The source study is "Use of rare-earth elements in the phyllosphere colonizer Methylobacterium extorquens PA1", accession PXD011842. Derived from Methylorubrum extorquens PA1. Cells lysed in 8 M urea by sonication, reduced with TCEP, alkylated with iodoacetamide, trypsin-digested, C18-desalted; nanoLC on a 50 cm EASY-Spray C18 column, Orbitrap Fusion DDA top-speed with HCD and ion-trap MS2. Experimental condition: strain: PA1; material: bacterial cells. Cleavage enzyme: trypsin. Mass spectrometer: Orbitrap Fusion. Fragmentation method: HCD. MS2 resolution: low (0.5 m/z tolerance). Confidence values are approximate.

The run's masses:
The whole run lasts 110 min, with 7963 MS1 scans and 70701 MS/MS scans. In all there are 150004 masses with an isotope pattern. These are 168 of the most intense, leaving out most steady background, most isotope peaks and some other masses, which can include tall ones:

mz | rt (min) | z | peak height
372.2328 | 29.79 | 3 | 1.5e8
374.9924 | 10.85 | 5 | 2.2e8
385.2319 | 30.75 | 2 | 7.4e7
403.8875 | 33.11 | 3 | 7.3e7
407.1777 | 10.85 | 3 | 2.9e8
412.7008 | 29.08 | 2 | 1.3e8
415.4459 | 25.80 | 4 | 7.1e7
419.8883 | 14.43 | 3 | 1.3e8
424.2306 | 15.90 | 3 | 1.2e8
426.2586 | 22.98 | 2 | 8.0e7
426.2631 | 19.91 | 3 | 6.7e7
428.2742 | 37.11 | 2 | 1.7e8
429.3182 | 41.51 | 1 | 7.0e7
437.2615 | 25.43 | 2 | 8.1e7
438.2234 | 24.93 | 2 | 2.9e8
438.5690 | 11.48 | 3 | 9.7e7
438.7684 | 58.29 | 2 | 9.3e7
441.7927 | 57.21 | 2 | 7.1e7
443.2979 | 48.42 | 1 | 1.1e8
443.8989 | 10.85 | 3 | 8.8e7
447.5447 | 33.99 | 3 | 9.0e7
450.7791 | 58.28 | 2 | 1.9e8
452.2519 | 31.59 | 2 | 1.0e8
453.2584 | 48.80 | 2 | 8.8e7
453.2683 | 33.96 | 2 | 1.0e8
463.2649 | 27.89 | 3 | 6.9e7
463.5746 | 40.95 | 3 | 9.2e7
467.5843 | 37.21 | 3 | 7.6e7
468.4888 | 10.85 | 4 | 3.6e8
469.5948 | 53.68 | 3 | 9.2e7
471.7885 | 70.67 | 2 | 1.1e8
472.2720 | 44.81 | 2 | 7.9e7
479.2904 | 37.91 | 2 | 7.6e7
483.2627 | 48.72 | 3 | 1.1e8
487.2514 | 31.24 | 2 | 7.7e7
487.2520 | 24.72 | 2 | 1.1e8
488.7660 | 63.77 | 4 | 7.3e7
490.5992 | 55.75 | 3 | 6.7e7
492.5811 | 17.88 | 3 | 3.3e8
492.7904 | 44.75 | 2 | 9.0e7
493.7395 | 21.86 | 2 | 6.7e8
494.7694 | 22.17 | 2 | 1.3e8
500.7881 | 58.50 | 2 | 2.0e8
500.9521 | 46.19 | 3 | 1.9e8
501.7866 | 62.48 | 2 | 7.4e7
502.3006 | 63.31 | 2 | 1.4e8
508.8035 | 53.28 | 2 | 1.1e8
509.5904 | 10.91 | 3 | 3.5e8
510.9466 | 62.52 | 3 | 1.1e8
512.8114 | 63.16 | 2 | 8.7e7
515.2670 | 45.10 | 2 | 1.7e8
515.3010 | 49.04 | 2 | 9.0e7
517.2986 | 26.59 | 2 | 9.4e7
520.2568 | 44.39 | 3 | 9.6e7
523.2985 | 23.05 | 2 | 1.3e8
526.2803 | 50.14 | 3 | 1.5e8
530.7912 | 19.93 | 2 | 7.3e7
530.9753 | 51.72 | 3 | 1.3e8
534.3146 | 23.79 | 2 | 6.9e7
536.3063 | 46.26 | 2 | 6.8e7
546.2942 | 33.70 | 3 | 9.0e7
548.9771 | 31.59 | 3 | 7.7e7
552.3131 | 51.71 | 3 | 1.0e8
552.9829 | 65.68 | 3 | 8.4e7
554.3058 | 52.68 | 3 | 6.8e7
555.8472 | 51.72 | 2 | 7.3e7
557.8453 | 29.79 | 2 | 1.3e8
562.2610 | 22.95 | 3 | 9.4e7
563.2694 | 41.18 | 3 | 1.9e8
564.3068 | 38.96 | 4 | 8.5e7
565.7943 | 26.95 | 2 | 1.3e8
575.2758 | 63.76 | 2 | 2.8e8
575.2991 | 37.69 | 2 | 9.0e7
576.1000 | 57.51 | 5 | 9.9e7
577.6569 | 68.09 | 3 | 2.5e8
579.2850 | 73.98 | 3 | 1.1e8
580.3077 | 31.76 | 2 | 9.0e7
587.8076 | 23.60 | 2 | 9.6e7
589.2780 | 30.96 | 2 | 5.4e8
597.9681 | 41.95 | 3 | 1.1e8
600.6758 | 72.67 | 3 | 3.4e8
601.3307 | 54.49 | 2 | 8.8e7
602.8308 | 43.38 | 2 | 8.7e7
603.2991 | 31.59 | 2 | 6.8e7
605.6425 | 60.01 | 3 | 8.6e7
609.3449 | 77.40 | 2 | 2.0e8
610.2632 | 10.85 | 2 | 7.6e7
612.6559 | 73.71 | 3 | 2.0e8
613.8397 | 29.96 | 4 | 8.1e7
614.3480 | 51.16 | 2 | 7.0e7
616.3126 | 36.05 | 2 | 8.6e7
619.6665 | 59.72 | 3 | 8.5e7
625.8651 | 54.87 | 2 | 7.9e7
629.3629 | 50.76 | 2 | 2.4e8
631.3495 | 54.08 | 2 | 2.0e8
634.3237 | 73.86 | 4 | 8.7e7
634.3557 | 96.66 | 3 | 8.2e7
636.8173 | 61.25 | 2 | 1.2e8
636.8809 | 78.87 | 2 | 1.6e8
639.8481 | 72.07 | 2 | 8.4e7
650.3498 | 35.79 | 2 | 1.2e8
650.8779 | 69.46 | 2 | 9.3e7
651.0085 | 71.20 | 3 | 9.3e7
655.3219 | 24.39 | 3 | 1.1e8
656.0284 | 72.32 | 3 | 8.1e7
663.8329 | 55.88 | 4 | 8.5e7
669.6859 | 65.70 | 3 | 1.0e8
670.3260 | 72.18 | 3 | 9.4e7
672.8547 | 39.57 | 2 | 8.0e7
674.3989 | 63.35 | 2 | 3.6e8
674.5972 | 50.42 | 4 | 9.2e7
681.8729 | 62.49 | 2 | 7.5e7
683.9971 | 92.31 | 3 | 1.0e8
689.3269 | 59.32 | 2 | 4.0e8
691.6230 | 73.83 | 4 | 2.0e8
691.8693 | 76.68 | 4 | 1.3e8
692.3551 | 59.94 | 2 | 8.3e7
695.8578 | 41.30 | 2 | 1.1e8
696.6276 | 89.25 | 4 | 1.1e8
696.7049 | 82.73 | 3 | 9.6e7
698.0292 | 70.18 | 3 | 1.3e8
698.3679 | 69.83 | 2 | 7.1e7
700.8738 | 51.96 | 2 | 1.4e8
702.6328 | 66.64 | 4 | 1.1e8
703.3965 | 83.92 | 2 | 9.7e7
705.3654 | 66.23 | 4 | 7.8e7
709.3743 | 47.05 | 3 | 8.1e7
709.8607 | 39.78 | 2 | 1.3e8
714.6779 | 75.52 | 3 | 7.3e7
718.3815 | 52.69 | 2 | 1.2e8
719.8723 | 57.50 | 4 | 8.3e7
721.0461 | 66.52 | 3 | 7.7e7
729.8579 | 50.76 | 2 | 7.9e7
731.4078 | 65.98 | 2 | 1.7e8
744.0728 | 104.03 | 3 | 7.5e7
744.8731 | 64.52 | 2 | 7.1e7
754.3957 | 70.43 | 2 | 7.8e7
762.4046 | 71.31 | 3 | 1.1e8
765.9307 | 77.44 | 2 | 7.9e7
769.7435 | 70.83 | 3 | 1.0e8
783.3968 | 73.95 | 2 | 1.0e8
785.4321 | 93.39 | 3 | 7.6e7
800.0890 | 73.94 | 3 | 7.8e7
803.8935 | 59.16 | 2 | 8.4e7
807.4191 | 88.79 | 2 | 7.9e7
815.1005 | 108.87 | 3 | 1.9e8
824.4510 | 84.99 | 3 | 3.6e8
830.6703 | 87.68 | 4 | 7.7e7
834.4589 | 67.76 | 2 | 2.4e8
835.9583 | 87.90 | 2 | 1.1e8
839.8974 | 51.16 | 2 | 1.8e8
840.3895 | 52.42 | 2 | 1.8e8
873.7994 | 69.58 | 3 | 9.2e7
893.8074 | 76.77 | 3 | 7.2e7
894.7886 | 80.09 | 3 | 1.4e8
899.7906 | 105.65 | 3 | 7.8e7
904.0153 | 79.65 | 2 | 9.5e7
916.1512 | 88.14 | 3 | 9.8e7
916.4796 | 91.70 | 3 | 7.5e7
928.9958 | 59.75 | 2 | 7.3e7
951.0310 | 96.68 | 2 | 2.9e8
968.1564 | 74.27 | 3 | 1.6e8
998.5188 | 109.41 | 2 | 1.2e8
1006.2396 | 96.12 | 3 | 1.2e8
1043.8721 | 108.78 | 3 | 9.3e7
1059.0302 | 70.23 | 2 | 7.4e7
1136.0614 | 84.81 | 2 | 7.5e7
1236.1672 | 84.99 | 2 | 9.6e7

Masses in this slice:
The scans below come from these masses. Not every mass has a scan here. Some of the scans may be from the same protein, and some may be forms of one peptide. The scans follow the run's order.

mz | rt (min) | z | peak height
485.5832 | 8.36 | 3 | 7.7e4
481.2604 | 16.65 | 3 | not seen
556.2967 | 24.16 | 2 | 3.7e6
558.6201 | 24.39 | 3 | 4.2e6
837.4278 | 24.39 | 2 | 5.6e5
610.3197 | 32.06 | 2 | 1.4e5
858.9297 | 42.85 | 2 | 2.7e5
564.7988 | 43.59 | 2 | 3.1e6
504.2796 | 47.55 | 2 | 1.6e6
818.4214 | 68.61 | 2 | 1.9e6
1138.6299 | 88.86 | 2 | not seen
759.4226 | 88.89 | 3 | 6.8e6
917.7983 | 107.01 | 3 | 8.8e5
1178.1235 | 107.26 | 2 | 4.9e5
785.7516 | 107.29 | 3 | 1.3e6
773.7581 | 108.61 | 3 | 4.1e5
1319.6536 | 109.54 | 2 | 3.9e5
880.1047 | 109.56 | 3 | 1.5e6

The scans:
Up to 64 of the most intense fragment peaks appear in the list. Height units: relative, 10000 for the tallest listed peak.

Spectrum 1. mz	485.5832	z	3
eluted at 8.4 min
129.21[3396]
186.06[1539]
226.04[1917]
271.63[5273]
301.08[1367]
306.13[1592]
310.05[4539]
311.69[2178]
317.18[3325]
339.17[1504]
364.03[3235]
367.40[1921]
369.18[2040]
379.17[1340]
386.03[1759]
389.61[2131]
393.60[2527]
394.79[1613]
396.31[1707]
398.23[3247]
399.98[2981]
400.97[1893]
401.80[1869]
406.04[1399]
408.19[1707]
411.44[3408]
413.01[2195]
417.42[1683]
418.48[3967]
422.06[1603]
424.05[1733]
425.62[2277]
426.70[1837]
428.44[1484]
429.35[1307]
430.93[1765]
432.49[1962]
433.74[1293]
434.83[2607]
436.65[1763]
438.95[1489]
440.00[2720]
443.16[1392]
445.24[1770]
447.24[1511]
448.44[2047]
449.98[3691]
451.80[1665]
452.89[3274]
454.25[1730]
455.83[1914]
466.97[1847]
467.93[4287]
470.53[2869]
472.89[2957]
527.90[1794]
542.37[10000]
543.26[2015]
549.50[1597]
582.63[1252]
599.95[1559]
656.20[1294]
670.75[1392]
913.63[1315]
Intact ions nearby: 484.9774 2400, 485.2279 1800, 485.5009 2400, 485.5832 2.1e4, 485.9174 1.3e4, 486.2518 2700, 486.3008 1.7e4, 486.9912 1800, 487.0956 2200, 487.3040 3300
Likeliest peptide: VKDQAAGQDPQAAR
Match confidence: 0.98
Fragment ions: 271.63 -> b5²⁺ or y5²⁺, 317.18 -> y3, 393.60 -> y7²⁺, 399.98 -> b8²⁺, 422.06 -> y8²⁺, 445.24 -> y4, 448.44 -> b9-H2O²⁺ or y9-H2O²⁺, 452.89 -> y13³⁺, 454.25 -> b4-NH3, 542.37 -> y5 or b5, 913.63 -> y9 or b9

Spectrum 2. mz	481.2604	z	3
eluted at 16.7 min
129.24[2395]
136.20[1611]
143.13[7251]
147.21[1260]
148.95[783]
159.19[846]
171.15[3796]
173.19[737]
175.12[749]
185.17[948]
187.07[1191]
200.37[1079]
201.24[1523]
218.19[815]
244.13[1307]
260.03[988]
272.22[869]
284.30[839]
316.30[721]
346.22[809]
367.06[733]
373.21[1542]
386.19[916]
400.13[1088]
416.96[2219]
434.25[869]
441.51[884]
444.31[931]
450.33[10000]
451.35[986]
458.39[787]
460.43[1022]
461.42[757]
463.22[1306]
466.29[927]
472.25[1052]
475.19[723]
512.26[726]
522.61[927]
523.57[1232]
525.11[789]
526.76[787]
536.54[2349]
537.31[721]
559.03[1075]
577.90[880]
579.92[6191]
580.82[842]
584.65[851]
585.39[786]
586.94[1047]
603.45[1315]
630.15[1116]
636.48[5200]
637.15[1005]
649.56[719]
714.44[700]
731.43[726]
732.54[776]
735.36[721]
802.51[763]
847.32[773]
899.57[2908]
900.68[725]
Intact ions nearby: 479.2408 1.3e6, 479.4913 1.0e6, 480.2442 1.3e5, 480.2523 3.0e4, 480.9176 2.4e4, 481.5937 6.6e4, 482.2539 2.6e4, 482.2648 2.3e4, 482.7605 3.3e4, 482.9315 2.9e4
Likeliest peptide: AVLSGDPAQKEQAK
Match confidence: 0.99
Fragment ions: 129.24 -> y1-H2O, 143.13 -> a2, 147.21 -> y1, 171.15 -> b2, 201.24 -> y2-NH3, 218.19 -> y2, 284.30 -> b3, 346.22 -> y3, 450.33 -> y8²⁺, 458.39 -> y4-NH3, 536.54 -> y10²⁺, 579.92 -> y11²⁺, 585.39 -> y5-H2O, 603.45 -> y5, 636.48 -> y12²⁺, 714.44 -> y6-NH3, 731.43 -> y6, 802.51 -> y7, 899.57 -> y8, 900.68 -> y8 M+1

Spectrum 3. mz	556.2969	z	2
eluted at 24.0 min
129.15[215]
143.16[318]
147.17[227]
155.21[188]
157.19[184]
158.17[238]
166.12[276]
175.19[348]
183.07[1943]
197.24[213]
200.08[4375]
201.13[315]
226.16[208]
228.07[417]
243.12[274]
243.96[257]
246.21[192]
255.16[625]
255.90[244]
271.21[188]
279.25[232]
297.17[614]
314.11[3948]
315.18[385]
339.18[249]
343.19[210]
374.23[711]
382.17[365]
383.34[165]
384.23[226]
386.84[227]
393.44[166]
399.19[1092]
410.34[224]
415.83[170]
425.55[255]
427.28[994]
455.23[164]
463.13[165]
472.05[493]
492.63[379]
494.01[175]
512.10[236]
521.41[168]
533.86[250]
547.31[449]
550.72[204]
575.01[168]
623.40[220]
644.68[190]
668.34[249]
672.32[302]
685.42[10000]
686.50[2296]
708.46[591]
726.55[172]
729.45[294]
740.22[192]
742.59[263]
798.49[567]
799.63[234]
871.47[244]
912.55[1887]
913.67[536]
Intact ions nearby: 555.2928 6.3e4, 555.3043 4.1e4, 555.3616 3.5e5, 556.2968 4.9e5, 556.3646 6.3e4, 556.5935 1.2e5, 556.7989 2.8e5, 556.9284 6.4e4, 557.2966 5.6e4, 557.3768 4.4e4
Likeliest peptide: AQNIPVDQAR
Match confidence: 0.99
Fragment ions: 158.17 -> y1-NH3, 175.19 -> y1, 183.07 -> b2-NH3, 200.08 -> b2, 246.21 -> y2, 297.17 -> b3-NH3, 314.11 -> b3, 343.19 -> y6²⁺, 374.23 -> y3, 399.19 -> a4, 410.34 -> b4-NH3, 427.28 -> b4, 547.31 -> p-H2O²⁺, 623.40 -> b6, 668.34 -> y6-NH3, 685.42 -> y6, 686.50 -> y6 M+1, 798.49 -> y7, 799.63 -> y7 M+1, 912.55 -> y8, 913.67 -> y8 M+1

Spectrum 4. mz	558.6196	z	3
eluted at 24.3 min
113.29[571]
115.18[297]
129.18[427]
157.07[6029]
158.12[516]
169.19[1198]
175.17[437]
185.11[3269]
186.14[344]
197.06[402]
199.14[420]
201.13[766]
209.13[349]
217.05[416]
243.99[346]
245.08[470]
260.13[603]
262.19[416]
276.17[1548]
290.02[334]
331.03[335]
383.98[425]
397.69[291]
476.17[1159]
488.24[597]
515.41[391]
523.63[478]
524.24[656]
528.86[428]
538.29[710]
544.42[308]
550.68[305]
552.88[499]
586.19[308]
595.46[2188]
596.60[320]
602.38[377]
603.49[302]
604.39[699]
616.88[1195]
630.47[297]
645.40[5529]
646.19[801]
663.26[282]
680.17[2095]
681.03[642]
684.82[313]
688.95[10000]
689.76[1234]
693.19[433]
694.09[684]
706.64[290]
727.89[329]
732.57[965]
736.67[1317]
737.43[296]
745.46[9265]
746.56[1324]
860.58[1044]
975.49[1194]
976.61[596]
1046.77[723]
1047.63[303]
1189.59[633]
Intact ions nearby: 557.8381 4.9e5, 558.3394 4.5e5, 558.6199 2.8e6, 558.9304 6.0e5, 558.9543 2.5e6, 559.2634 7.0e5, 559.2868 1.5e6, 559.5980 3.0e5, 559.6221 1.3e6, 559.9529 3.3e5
Likeliest peptide: ALLSGDAADKQQAETR
Match confidence: 0.99
Fragment ions: 157.07 -> a2 or y1-H2O, 175.17 -> y1, 185.11 -> b2, 276.17 -> y2, 476.17 -> y4, 488.24 -> y8²⁺, 604.39 -> y5, 616.88 -> y11²⁺, 645.40 -> y12²⁺, 680.17 -> y13-H2O²⁺ or y13-NH3²⁺, 688.95 -> y13²⁺, 732.57 -> y6, 736.67 -> y14-H2O²⁺, 745.46 -> y14²⁺, 860.58 -> y7, 975.49 -> y8, 976.61 -> y8 M+1

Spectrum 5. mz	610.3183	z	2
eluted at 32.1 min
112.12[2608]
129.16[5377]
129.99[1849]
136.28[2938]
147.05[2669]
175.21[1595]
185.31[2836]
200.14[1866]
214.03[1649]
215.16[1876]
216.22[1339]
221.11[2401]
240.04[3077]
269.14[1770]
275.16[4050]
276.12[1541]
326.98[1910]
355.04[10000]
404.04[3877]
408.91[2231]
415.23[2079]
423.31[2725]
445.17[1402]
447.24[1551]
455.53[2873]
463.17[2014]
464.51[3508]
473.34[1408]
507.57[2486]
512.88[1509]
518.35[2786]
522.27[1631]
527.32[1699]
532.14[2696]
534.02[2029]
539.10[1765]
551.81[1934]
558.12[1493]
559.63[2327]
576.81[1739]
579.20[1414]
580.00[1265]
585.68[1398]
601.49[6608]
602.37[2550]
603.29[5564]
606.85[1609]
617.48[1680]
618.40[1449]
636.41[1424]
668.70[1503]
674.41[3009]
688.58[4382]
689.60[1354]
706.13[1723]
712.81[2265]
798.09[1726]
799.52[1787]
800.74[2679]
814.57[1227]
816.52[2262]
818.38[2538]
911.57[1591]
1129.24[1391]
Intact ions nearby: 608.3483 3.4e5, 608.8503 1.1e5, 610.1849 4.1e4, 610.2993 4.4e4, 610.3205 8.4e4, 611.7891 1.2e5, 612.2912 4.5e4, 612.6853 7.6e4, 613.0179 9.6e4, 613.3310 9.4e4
Likeliest peptide: [Gln->pyro-Glu]-QYEQAVATAKK
Match confidence: 0.99
Fragment ions: 112.12 -> b1, 129.16 -> y1-H2O, 136.28 -> imm. Y, 147.05 -> y1, 275.16 -> b2 or y2, 404.04 -> b3, 408.91 -> y8²⁺, 447.24 -> y4, 464.51 -> y9-H2O²⁺, 473.34 -> y9²⁺, 518.35 -> y5, 532.14 -> b4, 601.49 -> p-H2O²⁺, 603.29 -> b5, 617.48 -> y6, 688.58 -> y7, 689.60 -> y7 M+1, 799.52 -> y8-NH3, 816.52 -> y8

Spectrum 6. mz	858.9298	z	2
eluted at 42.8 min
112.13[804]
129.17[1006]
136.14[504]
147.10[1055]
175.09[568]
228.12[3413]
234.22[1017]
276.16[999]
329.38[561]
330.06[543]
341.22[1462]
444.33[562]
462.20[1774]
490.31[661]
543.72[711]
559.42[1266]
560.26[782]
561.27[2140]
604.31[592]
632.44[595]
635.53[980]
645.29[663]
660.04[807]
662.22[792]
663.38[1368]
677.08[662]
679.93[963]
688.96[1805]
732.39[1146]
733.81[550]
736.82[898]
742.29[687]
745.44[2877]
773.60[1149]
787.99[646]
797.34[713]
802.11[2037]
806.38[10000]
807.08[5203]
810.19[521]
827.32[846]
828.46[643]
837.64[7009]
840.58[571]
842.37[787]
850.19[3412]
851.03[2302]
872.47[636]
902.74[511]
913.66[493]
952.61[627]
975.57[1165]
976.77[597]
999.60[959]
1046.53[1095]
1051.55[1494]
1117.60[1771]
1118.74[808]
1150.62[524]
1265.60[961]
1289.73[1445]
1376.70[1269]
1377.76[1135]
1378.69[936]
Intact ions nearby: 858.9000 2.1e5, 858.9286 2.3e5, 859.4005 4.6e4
Against scan 4, this peptide measures about 43.01 Da heavier. Shared peaks include scan 4's y1, y2, y5, y6, y8, y12²⁺, y13²⁺ and y14²⁺. Moved by the same mass: that scan's b2 to 228.12.
Likeliest peptide: [Carbamyl]-ALLSGDAADKQQAETR
Match confidence: 0.85
Fragment ions: 175.09 -> y1, 228.12 -> b2, 276.16 -> y2, 341.22 -> b3, 559.42 -> y10²⁺, 604.31 -> y5, 645.29 -> y12²⁺, 679.93 -> y13-H2O²⁺, 688.96 -> y13²⁺, 732.39 -> y6, 742.29 -> b8, 745.44 -> y14²⁺, 802.11 -> y15²⁺, 850.19 -> p-H2O²⁺, 975.57 -> y8, 976.77 -> y8 M+1, 1046.53 -> y9, 1117.60 -> y10, 1118.74 -> y10 M+1, 1289.73 -> y12, 1376.70 -> y13, 1377.76 -> y13 M+1

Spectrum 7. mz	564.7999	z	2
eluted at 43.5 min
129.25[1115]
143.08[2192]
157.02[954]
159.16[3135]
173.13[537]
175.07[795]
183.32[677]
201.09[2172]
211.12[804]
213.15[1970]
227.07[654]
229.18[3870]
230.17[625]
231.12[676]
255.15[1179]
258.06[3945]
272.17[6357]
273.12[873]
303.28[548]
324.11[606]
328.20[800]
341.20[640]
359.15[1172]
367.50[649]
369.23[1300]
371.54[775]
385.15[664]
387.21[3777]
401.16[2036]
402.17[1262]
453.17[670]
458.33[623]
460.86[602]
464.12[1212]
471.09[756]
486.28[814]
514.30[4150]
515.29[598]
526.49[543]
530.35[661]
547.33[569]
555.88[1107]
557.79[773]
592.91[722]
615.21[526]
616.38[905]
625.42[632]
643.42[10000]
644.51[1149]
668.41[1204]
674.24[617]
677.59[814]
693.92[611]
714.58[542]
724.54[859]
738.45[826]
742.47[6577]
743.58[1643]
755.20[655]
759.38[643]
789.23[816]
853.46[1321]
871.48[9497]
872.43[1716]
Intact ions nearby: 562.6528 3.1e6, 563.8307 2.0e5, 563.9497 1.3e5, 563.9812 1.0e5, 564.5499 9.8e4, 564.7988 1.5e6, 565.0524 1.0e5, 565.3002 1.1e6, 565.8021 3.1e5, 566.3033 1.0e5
Likeliest peptide: TGVEVEIEPR
Match confidence: 0.99
Fragment ions: 159.16 -> b2, 175.07 -> y1, 255.15 -> y2-NH3, 258.06 -> b3, 272.17 -> y2, 359.15 -> a4, 369.23 -> b4-H2O, 387.21 -> b4, 401.16 -> y3, 458.33 -> a5, 486.28 -> b5, 514.30 -> y4, 515.29 -> y4 M+1, 555.88 -> p-H2O²⁺, 615.21 -> b6, 625.42 -> y5-H2O, 643.42 -> y5, 644.51 -> y5 M+1, 742.47 -> y6, 743.58 -> y6 M+1, 853.46 -> y7-H2O, 871.48 -> y7, 872.43 -> y7 M+1

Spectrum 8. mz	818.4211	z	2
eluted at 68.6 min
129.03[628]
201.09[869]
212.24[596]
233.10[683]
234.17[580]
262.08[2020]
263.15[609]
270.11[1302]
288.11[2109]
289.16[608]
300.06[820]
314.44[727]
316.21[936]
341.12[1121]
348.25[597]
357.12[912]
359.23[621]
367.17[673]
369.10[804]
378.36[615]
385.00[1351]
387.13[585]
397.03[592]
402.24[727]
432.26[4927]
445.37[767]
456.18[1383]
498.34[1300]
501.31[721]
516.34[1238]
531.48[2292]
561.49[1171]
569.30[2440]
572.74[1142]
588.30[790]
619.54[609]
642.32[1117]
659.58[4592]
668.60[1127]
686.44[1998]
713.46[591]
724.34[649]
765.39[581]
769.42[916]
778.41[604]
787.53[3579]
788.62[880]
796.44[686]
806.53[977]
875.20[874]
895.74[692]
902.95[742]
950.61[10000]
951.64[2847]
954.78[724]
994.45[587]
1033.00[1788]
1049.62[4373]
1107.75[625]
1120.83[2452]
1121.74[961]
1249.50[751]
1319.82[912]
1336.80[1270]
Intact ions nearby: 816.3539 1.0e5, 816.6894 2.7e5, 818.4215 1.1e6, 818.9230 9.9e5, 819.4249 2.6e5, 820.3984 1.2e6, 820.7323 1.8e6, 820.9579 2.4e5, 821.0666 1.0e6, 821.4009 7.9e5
Likeliest peptide: ADLSEAVYQQVGLSR
Match confidence: 0.99
Fragment ions: 359.23 -> a4, 432.26 -> y4, 498.34 -> b5-H2O, 516.34 -> b5, 531.48 -> y5, 569.30 -> b6-H2O, 659.58 -> y6, 686.44 -> b7, 787.53 -> y7, 788.62 -> y7 M+1, 950.61 -> y8, 951.64 -> y8 M+1, 1049.62 -> y9, 1120.83 -> y10, 1121.74 -> y10 M+1, 1319.82 -> y12-NH3, 1336.80 -> y12

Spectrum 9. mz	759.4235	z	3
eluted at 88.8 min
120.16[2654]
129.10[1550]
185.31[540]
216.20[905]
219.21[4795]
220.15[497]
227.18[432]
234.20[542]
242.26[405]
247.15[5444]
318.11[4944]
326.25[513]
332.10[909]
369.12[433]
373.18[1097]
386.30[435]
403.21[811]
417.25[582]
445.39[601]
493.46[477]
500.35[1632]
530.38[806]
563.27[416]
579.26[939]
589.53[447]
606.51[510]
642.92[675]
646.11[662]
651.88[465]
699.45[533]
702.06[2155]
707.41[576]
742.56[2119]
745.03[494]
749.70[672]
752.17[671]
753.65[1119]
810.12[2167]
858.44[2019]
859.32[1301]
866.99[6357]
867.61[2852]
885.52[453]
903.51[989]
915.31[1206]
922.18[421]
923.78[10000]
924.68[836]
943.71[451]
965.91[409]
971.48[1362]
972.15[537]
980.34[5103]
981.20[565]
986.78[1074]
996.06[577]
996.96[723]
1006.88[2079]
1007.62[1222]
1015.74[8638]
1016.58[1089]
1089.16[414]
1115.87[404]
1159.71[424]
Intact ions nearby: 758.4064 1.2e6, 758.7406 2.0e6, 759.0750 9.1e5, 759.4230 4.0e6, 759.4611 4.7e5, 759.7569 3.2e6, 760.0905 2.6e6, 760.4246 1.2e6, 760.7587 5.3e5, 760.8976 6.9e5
Likeliest peptide: VFALLNTDIMVRPVTLC[Carbamidomethyl]VSK
Match confidence: 0.99
Fragment ions: 120.16 -> imm. F, 129.10 -> y1-H2O, 216.20 -> y2-H2O or b4²⁺, 219.21 -> a2, 234.20 -> y2, 247.15 -> b2, 318.11 -> b3, 403.21 -> a4, 530.38 -> y9²⁺, 606.51 -> y5, 702.06 -> y12²⁺, 707.41 -> y6, 742.56 -> b7-NH3, 753.65 -> p-H2O³⁺, 810.12 -> y14²⁺, 858.44 -> y15-NH3²⁺ or y15-H2O²⁺, 866.99 -> y15²⁺, 885.52 -> y8-H2O, 903.51 -> y8, 923.78 -> y16²⁺, 980.34 -> y17²⁺, 1015.74 -> y18²⁺, 1089.16 -> y19²⁺

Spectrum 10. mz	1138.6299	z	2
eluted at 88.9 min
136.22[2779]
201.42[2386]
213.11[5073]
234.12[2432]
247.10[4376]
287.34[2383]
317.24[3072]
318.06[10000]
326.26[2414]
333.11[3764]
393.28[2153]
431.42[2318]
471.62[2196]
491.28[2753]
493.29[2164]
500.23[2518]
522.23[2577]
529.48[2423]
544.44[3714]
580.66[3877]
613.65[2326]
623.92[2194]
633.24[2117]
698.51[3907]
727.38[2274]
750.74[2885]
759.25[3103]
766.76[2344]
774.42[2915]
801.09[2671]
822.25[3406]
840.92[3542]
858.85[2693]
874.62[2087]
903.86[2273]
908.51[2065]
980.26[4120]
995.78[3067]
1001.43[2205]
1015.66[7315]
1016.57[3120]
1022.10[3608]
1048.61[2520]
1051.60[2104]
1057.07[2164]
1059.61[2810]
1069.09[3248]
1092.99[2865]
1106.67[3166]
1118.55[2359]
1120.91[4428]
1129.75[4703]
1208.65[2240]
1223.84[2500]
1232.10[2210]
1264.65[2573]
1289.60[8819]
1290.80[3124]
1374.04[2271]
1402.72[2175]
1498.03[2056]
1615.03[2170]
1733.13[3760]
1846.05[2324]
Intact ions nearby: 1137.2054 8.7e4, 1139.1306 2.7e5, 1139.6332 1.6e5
The same neutral mass as scan 9, in a different charge state and at about the same time. The peaks in common include that scan's b2, b3, y2, y17²⁺ and y18²⁺.
Likeliest peptide: VFALLNTDIMVRPVTLC[Carbamidomethyl]VSK
Match confidence: 0.99
Fragment ions: 234.12 -> y2, 247.10 -> b2, 318.06 -> b3, 333.11 -> y3, 493.29 -> y4, 544.44 -> b5, 759.25 -> b7, 801.09 -> y14-H2O²⁺, 980.26 -> y17²⁺, 1015.66 -> y18²⁺, 1022.10 -> b18²⁺, 1059.61 -> y9, 1118.55 -> b10, 1129.75 -> p-H2O²⁺, 1289.60 -> y11, 1290.80 -> y11 M+1, 1402.72 -> y12, 1846.05 -> y16

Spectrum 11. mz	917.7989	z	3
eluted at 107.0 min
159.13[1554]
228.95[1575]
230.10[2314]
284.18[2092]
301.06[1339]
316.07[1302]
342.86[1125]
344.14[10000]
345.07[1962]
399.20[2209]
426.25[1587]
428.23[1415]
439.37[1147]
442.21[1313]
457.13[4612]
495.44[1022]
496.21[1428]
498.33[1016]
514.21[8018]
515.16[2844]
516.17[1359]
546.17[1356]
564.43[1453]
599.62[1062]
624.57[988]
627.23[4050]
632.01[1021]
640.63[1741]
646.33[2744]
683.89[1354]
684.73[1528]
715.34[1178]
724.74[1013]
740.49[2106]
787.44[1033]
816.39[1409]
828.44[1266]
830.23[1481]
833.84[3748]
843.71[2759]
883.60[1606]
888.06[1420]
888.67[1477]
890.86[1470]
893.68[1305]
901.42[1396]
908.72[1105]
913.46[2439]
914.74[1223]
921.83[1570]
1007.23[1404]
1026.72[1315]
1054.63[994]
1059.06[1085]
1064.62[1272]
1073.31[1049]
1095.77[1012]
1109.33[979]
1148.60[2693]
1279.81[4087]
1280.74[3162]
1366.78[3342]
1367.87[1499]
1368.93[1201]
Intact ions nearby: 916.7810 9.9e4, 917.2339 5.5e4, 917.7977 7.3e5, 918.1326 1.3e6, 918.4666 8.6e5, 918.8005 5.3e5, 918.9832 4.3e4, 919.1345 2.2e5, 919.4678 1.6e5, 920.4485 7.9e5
Likeliest peptide: [Carbamyl]-ANDLGIIC[Carbamidomethyl]SVWLSPGVIQAESVDHK
Match confidence: 0.90
Fragment ions: 159.13 -> imm. W, 284.18 -> y2, 316.07 -> a3, 344.14 -> b3, 399.20 -> y3, 457.13 -> b4, 496.21 -> b5-H2O, 498.33 -> y4, 514.21 -> b5, 515.16 -> b5 M+1, 627.23 -> b6, 640.63 -> y12²⁺, 683.89 -> y13²⁺, 740.49 -> b7 or y14²⁺, 833.84 -> y15²⁺, 913.46 -> y8, 1026.72 -> y9, 1279.81 -> y12, 1280.74 -> y12 M+1, 1366.78 -> y13, 1367.87 -> y13 M+1

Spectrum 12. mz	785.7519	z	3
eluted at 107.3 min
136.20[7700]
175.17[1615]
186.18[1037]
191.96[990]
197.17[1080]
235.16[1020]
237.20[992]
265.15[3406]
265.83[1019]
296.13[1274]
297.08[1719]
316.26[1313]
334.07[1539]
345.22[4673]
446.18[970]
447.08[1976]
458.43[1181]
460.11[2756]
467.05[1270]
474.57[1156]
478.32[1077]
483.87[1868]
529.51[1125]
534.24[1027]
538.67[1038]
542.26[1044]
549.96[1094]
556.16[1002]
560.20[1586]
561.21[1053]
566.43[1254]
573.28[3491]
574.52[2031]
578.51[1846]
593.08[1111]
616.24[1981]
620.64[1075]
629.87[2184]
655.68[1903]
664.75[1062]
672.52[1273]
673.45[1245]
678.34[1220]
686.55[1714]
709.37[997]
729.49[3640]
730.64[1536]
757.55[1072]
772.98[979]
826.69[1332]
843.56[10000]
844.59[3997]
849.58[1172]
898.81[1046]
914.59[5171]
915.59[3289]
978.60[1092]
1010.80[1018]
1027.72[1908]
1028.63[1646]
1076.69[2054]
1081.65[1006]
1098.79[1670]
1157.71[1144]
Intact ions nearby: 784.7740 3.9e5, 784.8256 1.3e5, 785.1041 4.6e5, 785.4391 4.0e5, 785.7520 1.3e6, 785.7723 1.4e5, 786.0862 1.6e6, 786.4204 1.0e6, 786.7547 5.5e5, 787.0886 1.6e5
Likeliest peptide: YTSILMGTVQYAIANGVLDAVR
Match confidence: 0.99
Fragment ions: 136.20 -> imm. Y, 175.17 -> y1, 237.20 -> a2, 265.15 -> b2, 345.22 -> y3, 460.11 -> y4, 549.96 -> y11²⁺, 573.28 -> y5, 578.51 -> b5, 664.75 -> b12²⁺, 672.52 -> y6, 709.37 -> b6, 729.49 -> y7, 730.64 -> y7 M+1, 843.56 -> y8, 844.59 -> y8 M+1, 914.59 -> y9, 915.59 -> y9 M+1, 1027.72 -> y10, 1076.69 -> b10-H2O, 1098.79 -> y11

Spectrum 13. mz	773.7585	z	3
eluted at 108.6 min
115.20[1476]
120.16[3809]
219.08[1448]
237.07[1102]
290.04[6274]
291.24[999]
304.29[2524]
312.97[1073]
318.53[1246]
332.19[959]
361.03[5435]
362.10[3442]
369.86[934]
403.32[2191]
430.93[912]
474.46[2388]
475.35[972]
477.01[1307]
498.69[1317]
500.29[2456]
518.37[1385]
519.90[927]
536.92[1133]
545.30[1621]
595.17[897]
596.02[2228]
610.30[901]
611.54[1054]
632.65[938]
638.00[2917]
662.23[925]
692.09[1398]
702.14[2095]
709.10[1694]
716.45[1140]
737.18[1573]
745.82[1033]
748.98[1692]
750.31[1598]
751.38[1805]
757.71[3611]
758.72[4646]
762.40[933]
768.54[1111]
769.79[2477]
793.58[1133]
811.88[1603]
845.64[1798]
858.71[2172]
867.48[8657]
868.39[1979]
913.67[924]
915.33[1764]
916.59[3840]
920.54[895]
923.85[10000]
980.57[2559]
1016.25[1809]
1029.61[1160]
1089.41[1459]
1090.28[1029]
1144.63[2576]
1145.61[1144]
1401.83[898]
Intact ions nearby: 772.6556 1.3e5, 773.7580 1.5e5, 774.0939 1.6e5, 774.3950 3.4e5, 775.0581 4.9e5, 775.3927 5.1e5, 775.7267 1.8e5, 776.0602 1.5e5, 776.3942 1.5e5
Likeliest peptide: none found

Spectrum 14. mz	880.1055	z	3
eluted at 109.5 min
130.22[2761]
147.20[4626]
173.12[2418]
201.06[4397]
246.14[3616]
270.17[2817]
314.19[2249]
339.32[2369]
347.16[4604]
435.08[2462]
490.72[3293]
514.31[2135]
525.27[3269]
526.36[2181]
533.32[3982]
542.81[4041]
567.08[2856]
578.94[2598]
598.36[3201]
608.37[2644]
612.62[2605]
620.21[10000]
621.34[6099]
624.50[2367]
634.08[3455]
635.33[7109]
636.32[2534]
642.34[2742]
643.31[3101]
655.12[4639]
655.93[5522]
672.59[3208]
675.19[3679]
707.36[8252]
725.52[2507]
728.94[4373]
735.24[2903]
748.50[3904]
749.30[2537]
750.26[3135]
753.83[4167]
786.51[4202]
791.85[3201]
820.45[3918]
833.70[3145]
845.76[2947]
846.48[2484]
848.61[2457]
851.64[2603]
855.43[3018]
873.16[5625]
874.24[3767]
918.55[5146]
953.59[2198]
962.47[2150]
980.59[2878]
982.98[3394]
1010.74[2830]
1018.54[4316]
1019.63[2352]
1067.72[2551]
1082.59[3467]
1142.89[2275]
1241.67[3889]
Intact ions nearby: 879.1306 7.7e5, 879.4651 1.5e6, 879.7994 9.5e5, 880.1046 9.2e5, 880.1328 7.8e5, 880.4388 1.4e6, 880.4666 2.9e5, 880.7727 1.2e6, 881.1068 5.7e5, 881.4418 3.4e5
Likeliest peptide: AESAALVETVLAEIC[Carbamidomethyl]TC[Carbamidomethyl]LSSGETVK
Match confidence: 0.99
Fragment ions: 147.20 -> y1, 173.12 -> a2, 201.06 -> b2, 246.14 -> y2, 270.17 -> b3-H2O, 347.16 -> y3, 490.72 -> y9²⁺, 525.27 -> b6-H2O, 533.32 -> y5, 620.21 -> y6, 642.34 -> b7, 643.31 -> b13²⁺, 707.36 -> y7, 820.45 -> y8, 962.47 -> y9-H2O, 980.59 -> y9, 1241.67 -> y11

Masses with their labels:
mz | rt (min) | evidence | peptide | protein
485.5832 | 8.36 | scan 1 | VKDQAAGQDPQAAR | PhnA-like protein (A0AAX3W9R5)
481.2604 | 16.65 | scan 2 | AVLSGDPAQKEQAK | a variant or close relative of PhnA-like protein (A0AAX3W9R5)
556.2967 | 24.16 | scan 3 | AQNIPVDQAR | PhnA-like protein (A0AAX3W9R5)
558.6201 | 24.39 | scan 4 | ALLSGDAADKQQAETR | PhnA-like protein (A0AAX3W9R5)
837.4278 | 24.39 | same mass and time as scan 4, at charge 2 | ALLSGDAADKQQAETR | PhnA-like protein (A0AAX3W9R5)
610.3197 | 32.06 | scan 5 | [Gln->pyro-Glu]-QYEQAVATAKK | PhnA-like protein (A0AAX3W9R5)
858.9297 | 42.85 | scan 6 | [Carbamyl]-ALLSGDAADKQQAETR | PhnA-like protein (A0AAX3W9R5)
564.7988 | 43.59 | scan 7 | TGVEVEIEPR | ihfA
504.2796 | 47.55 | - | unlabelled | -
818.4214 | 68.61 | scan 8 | ADLSEAVYQQVGLSR | ihfA
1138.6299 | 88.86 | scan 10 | VFALLNTDIMVRPVTLC[Carbamidomethyl]VSK | Formaldehyde-activating enzyme (A0AAX3W9U8)
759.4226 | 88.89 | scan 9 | VFALLNTDIMVRPVTLC[Carbamidomethyl]VSK | Formaldehyde-activating enzyme (A0AAX3W9U8)
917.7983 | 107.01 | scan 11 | [Carbamyl]-ANDLGIIC[Carbamidomethyl]SVWLSPGVIQAESVDHK | Formaldehyde-activating enzyme (A0AAX3W9U8)
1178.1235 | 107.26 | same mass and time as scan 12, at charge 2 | YTSILMGTVQYAIANGVLDAVR | Formaldehyde-activating enzyme (A0AAX3W9U8)
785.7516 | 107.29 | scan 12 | YTSILMGTVQYAIANGVLDAVR | Formaldehyde-activating enzyme (A0AAX3W9U8)
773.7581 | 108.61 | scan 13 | unlabelled | -
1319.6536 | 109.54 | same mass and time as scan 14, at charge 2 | AESAALVETVLAEIC[Carbamidomethyl]TC[Carbamidomethyl]LSSGETVK | ihfA
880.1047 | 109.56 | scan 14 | AESAALVETVLAEIC[Carbamidomethyl]TC[Carbamidomethyl]LSSGETVK | ihfA

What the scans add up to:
- Scans 1, 2, 3, 4, 5 and 6: 5 peptides of PhnA-like protein (KEC54_14140, A0AAX3W9R5, Methylorubrum extorquens) or of its close relatives.
- Scans 7, 8 and 14: 3 peptides of Integration host factor subunit alpha (ihfA, A9W4E5, Methylorubrum extorquens). These scans cover residues 9-48 and 70-79 of its 108 residues.
- Scans 9, 10, 11 and 12: 3 peptides of Formaldehyde-activating enzyme (KEC54_17400, A0AAX3W9U8, Methylorubrum extorquens). These scans cover residues 54-73, 81-102 and 111-135 of its 182 residues.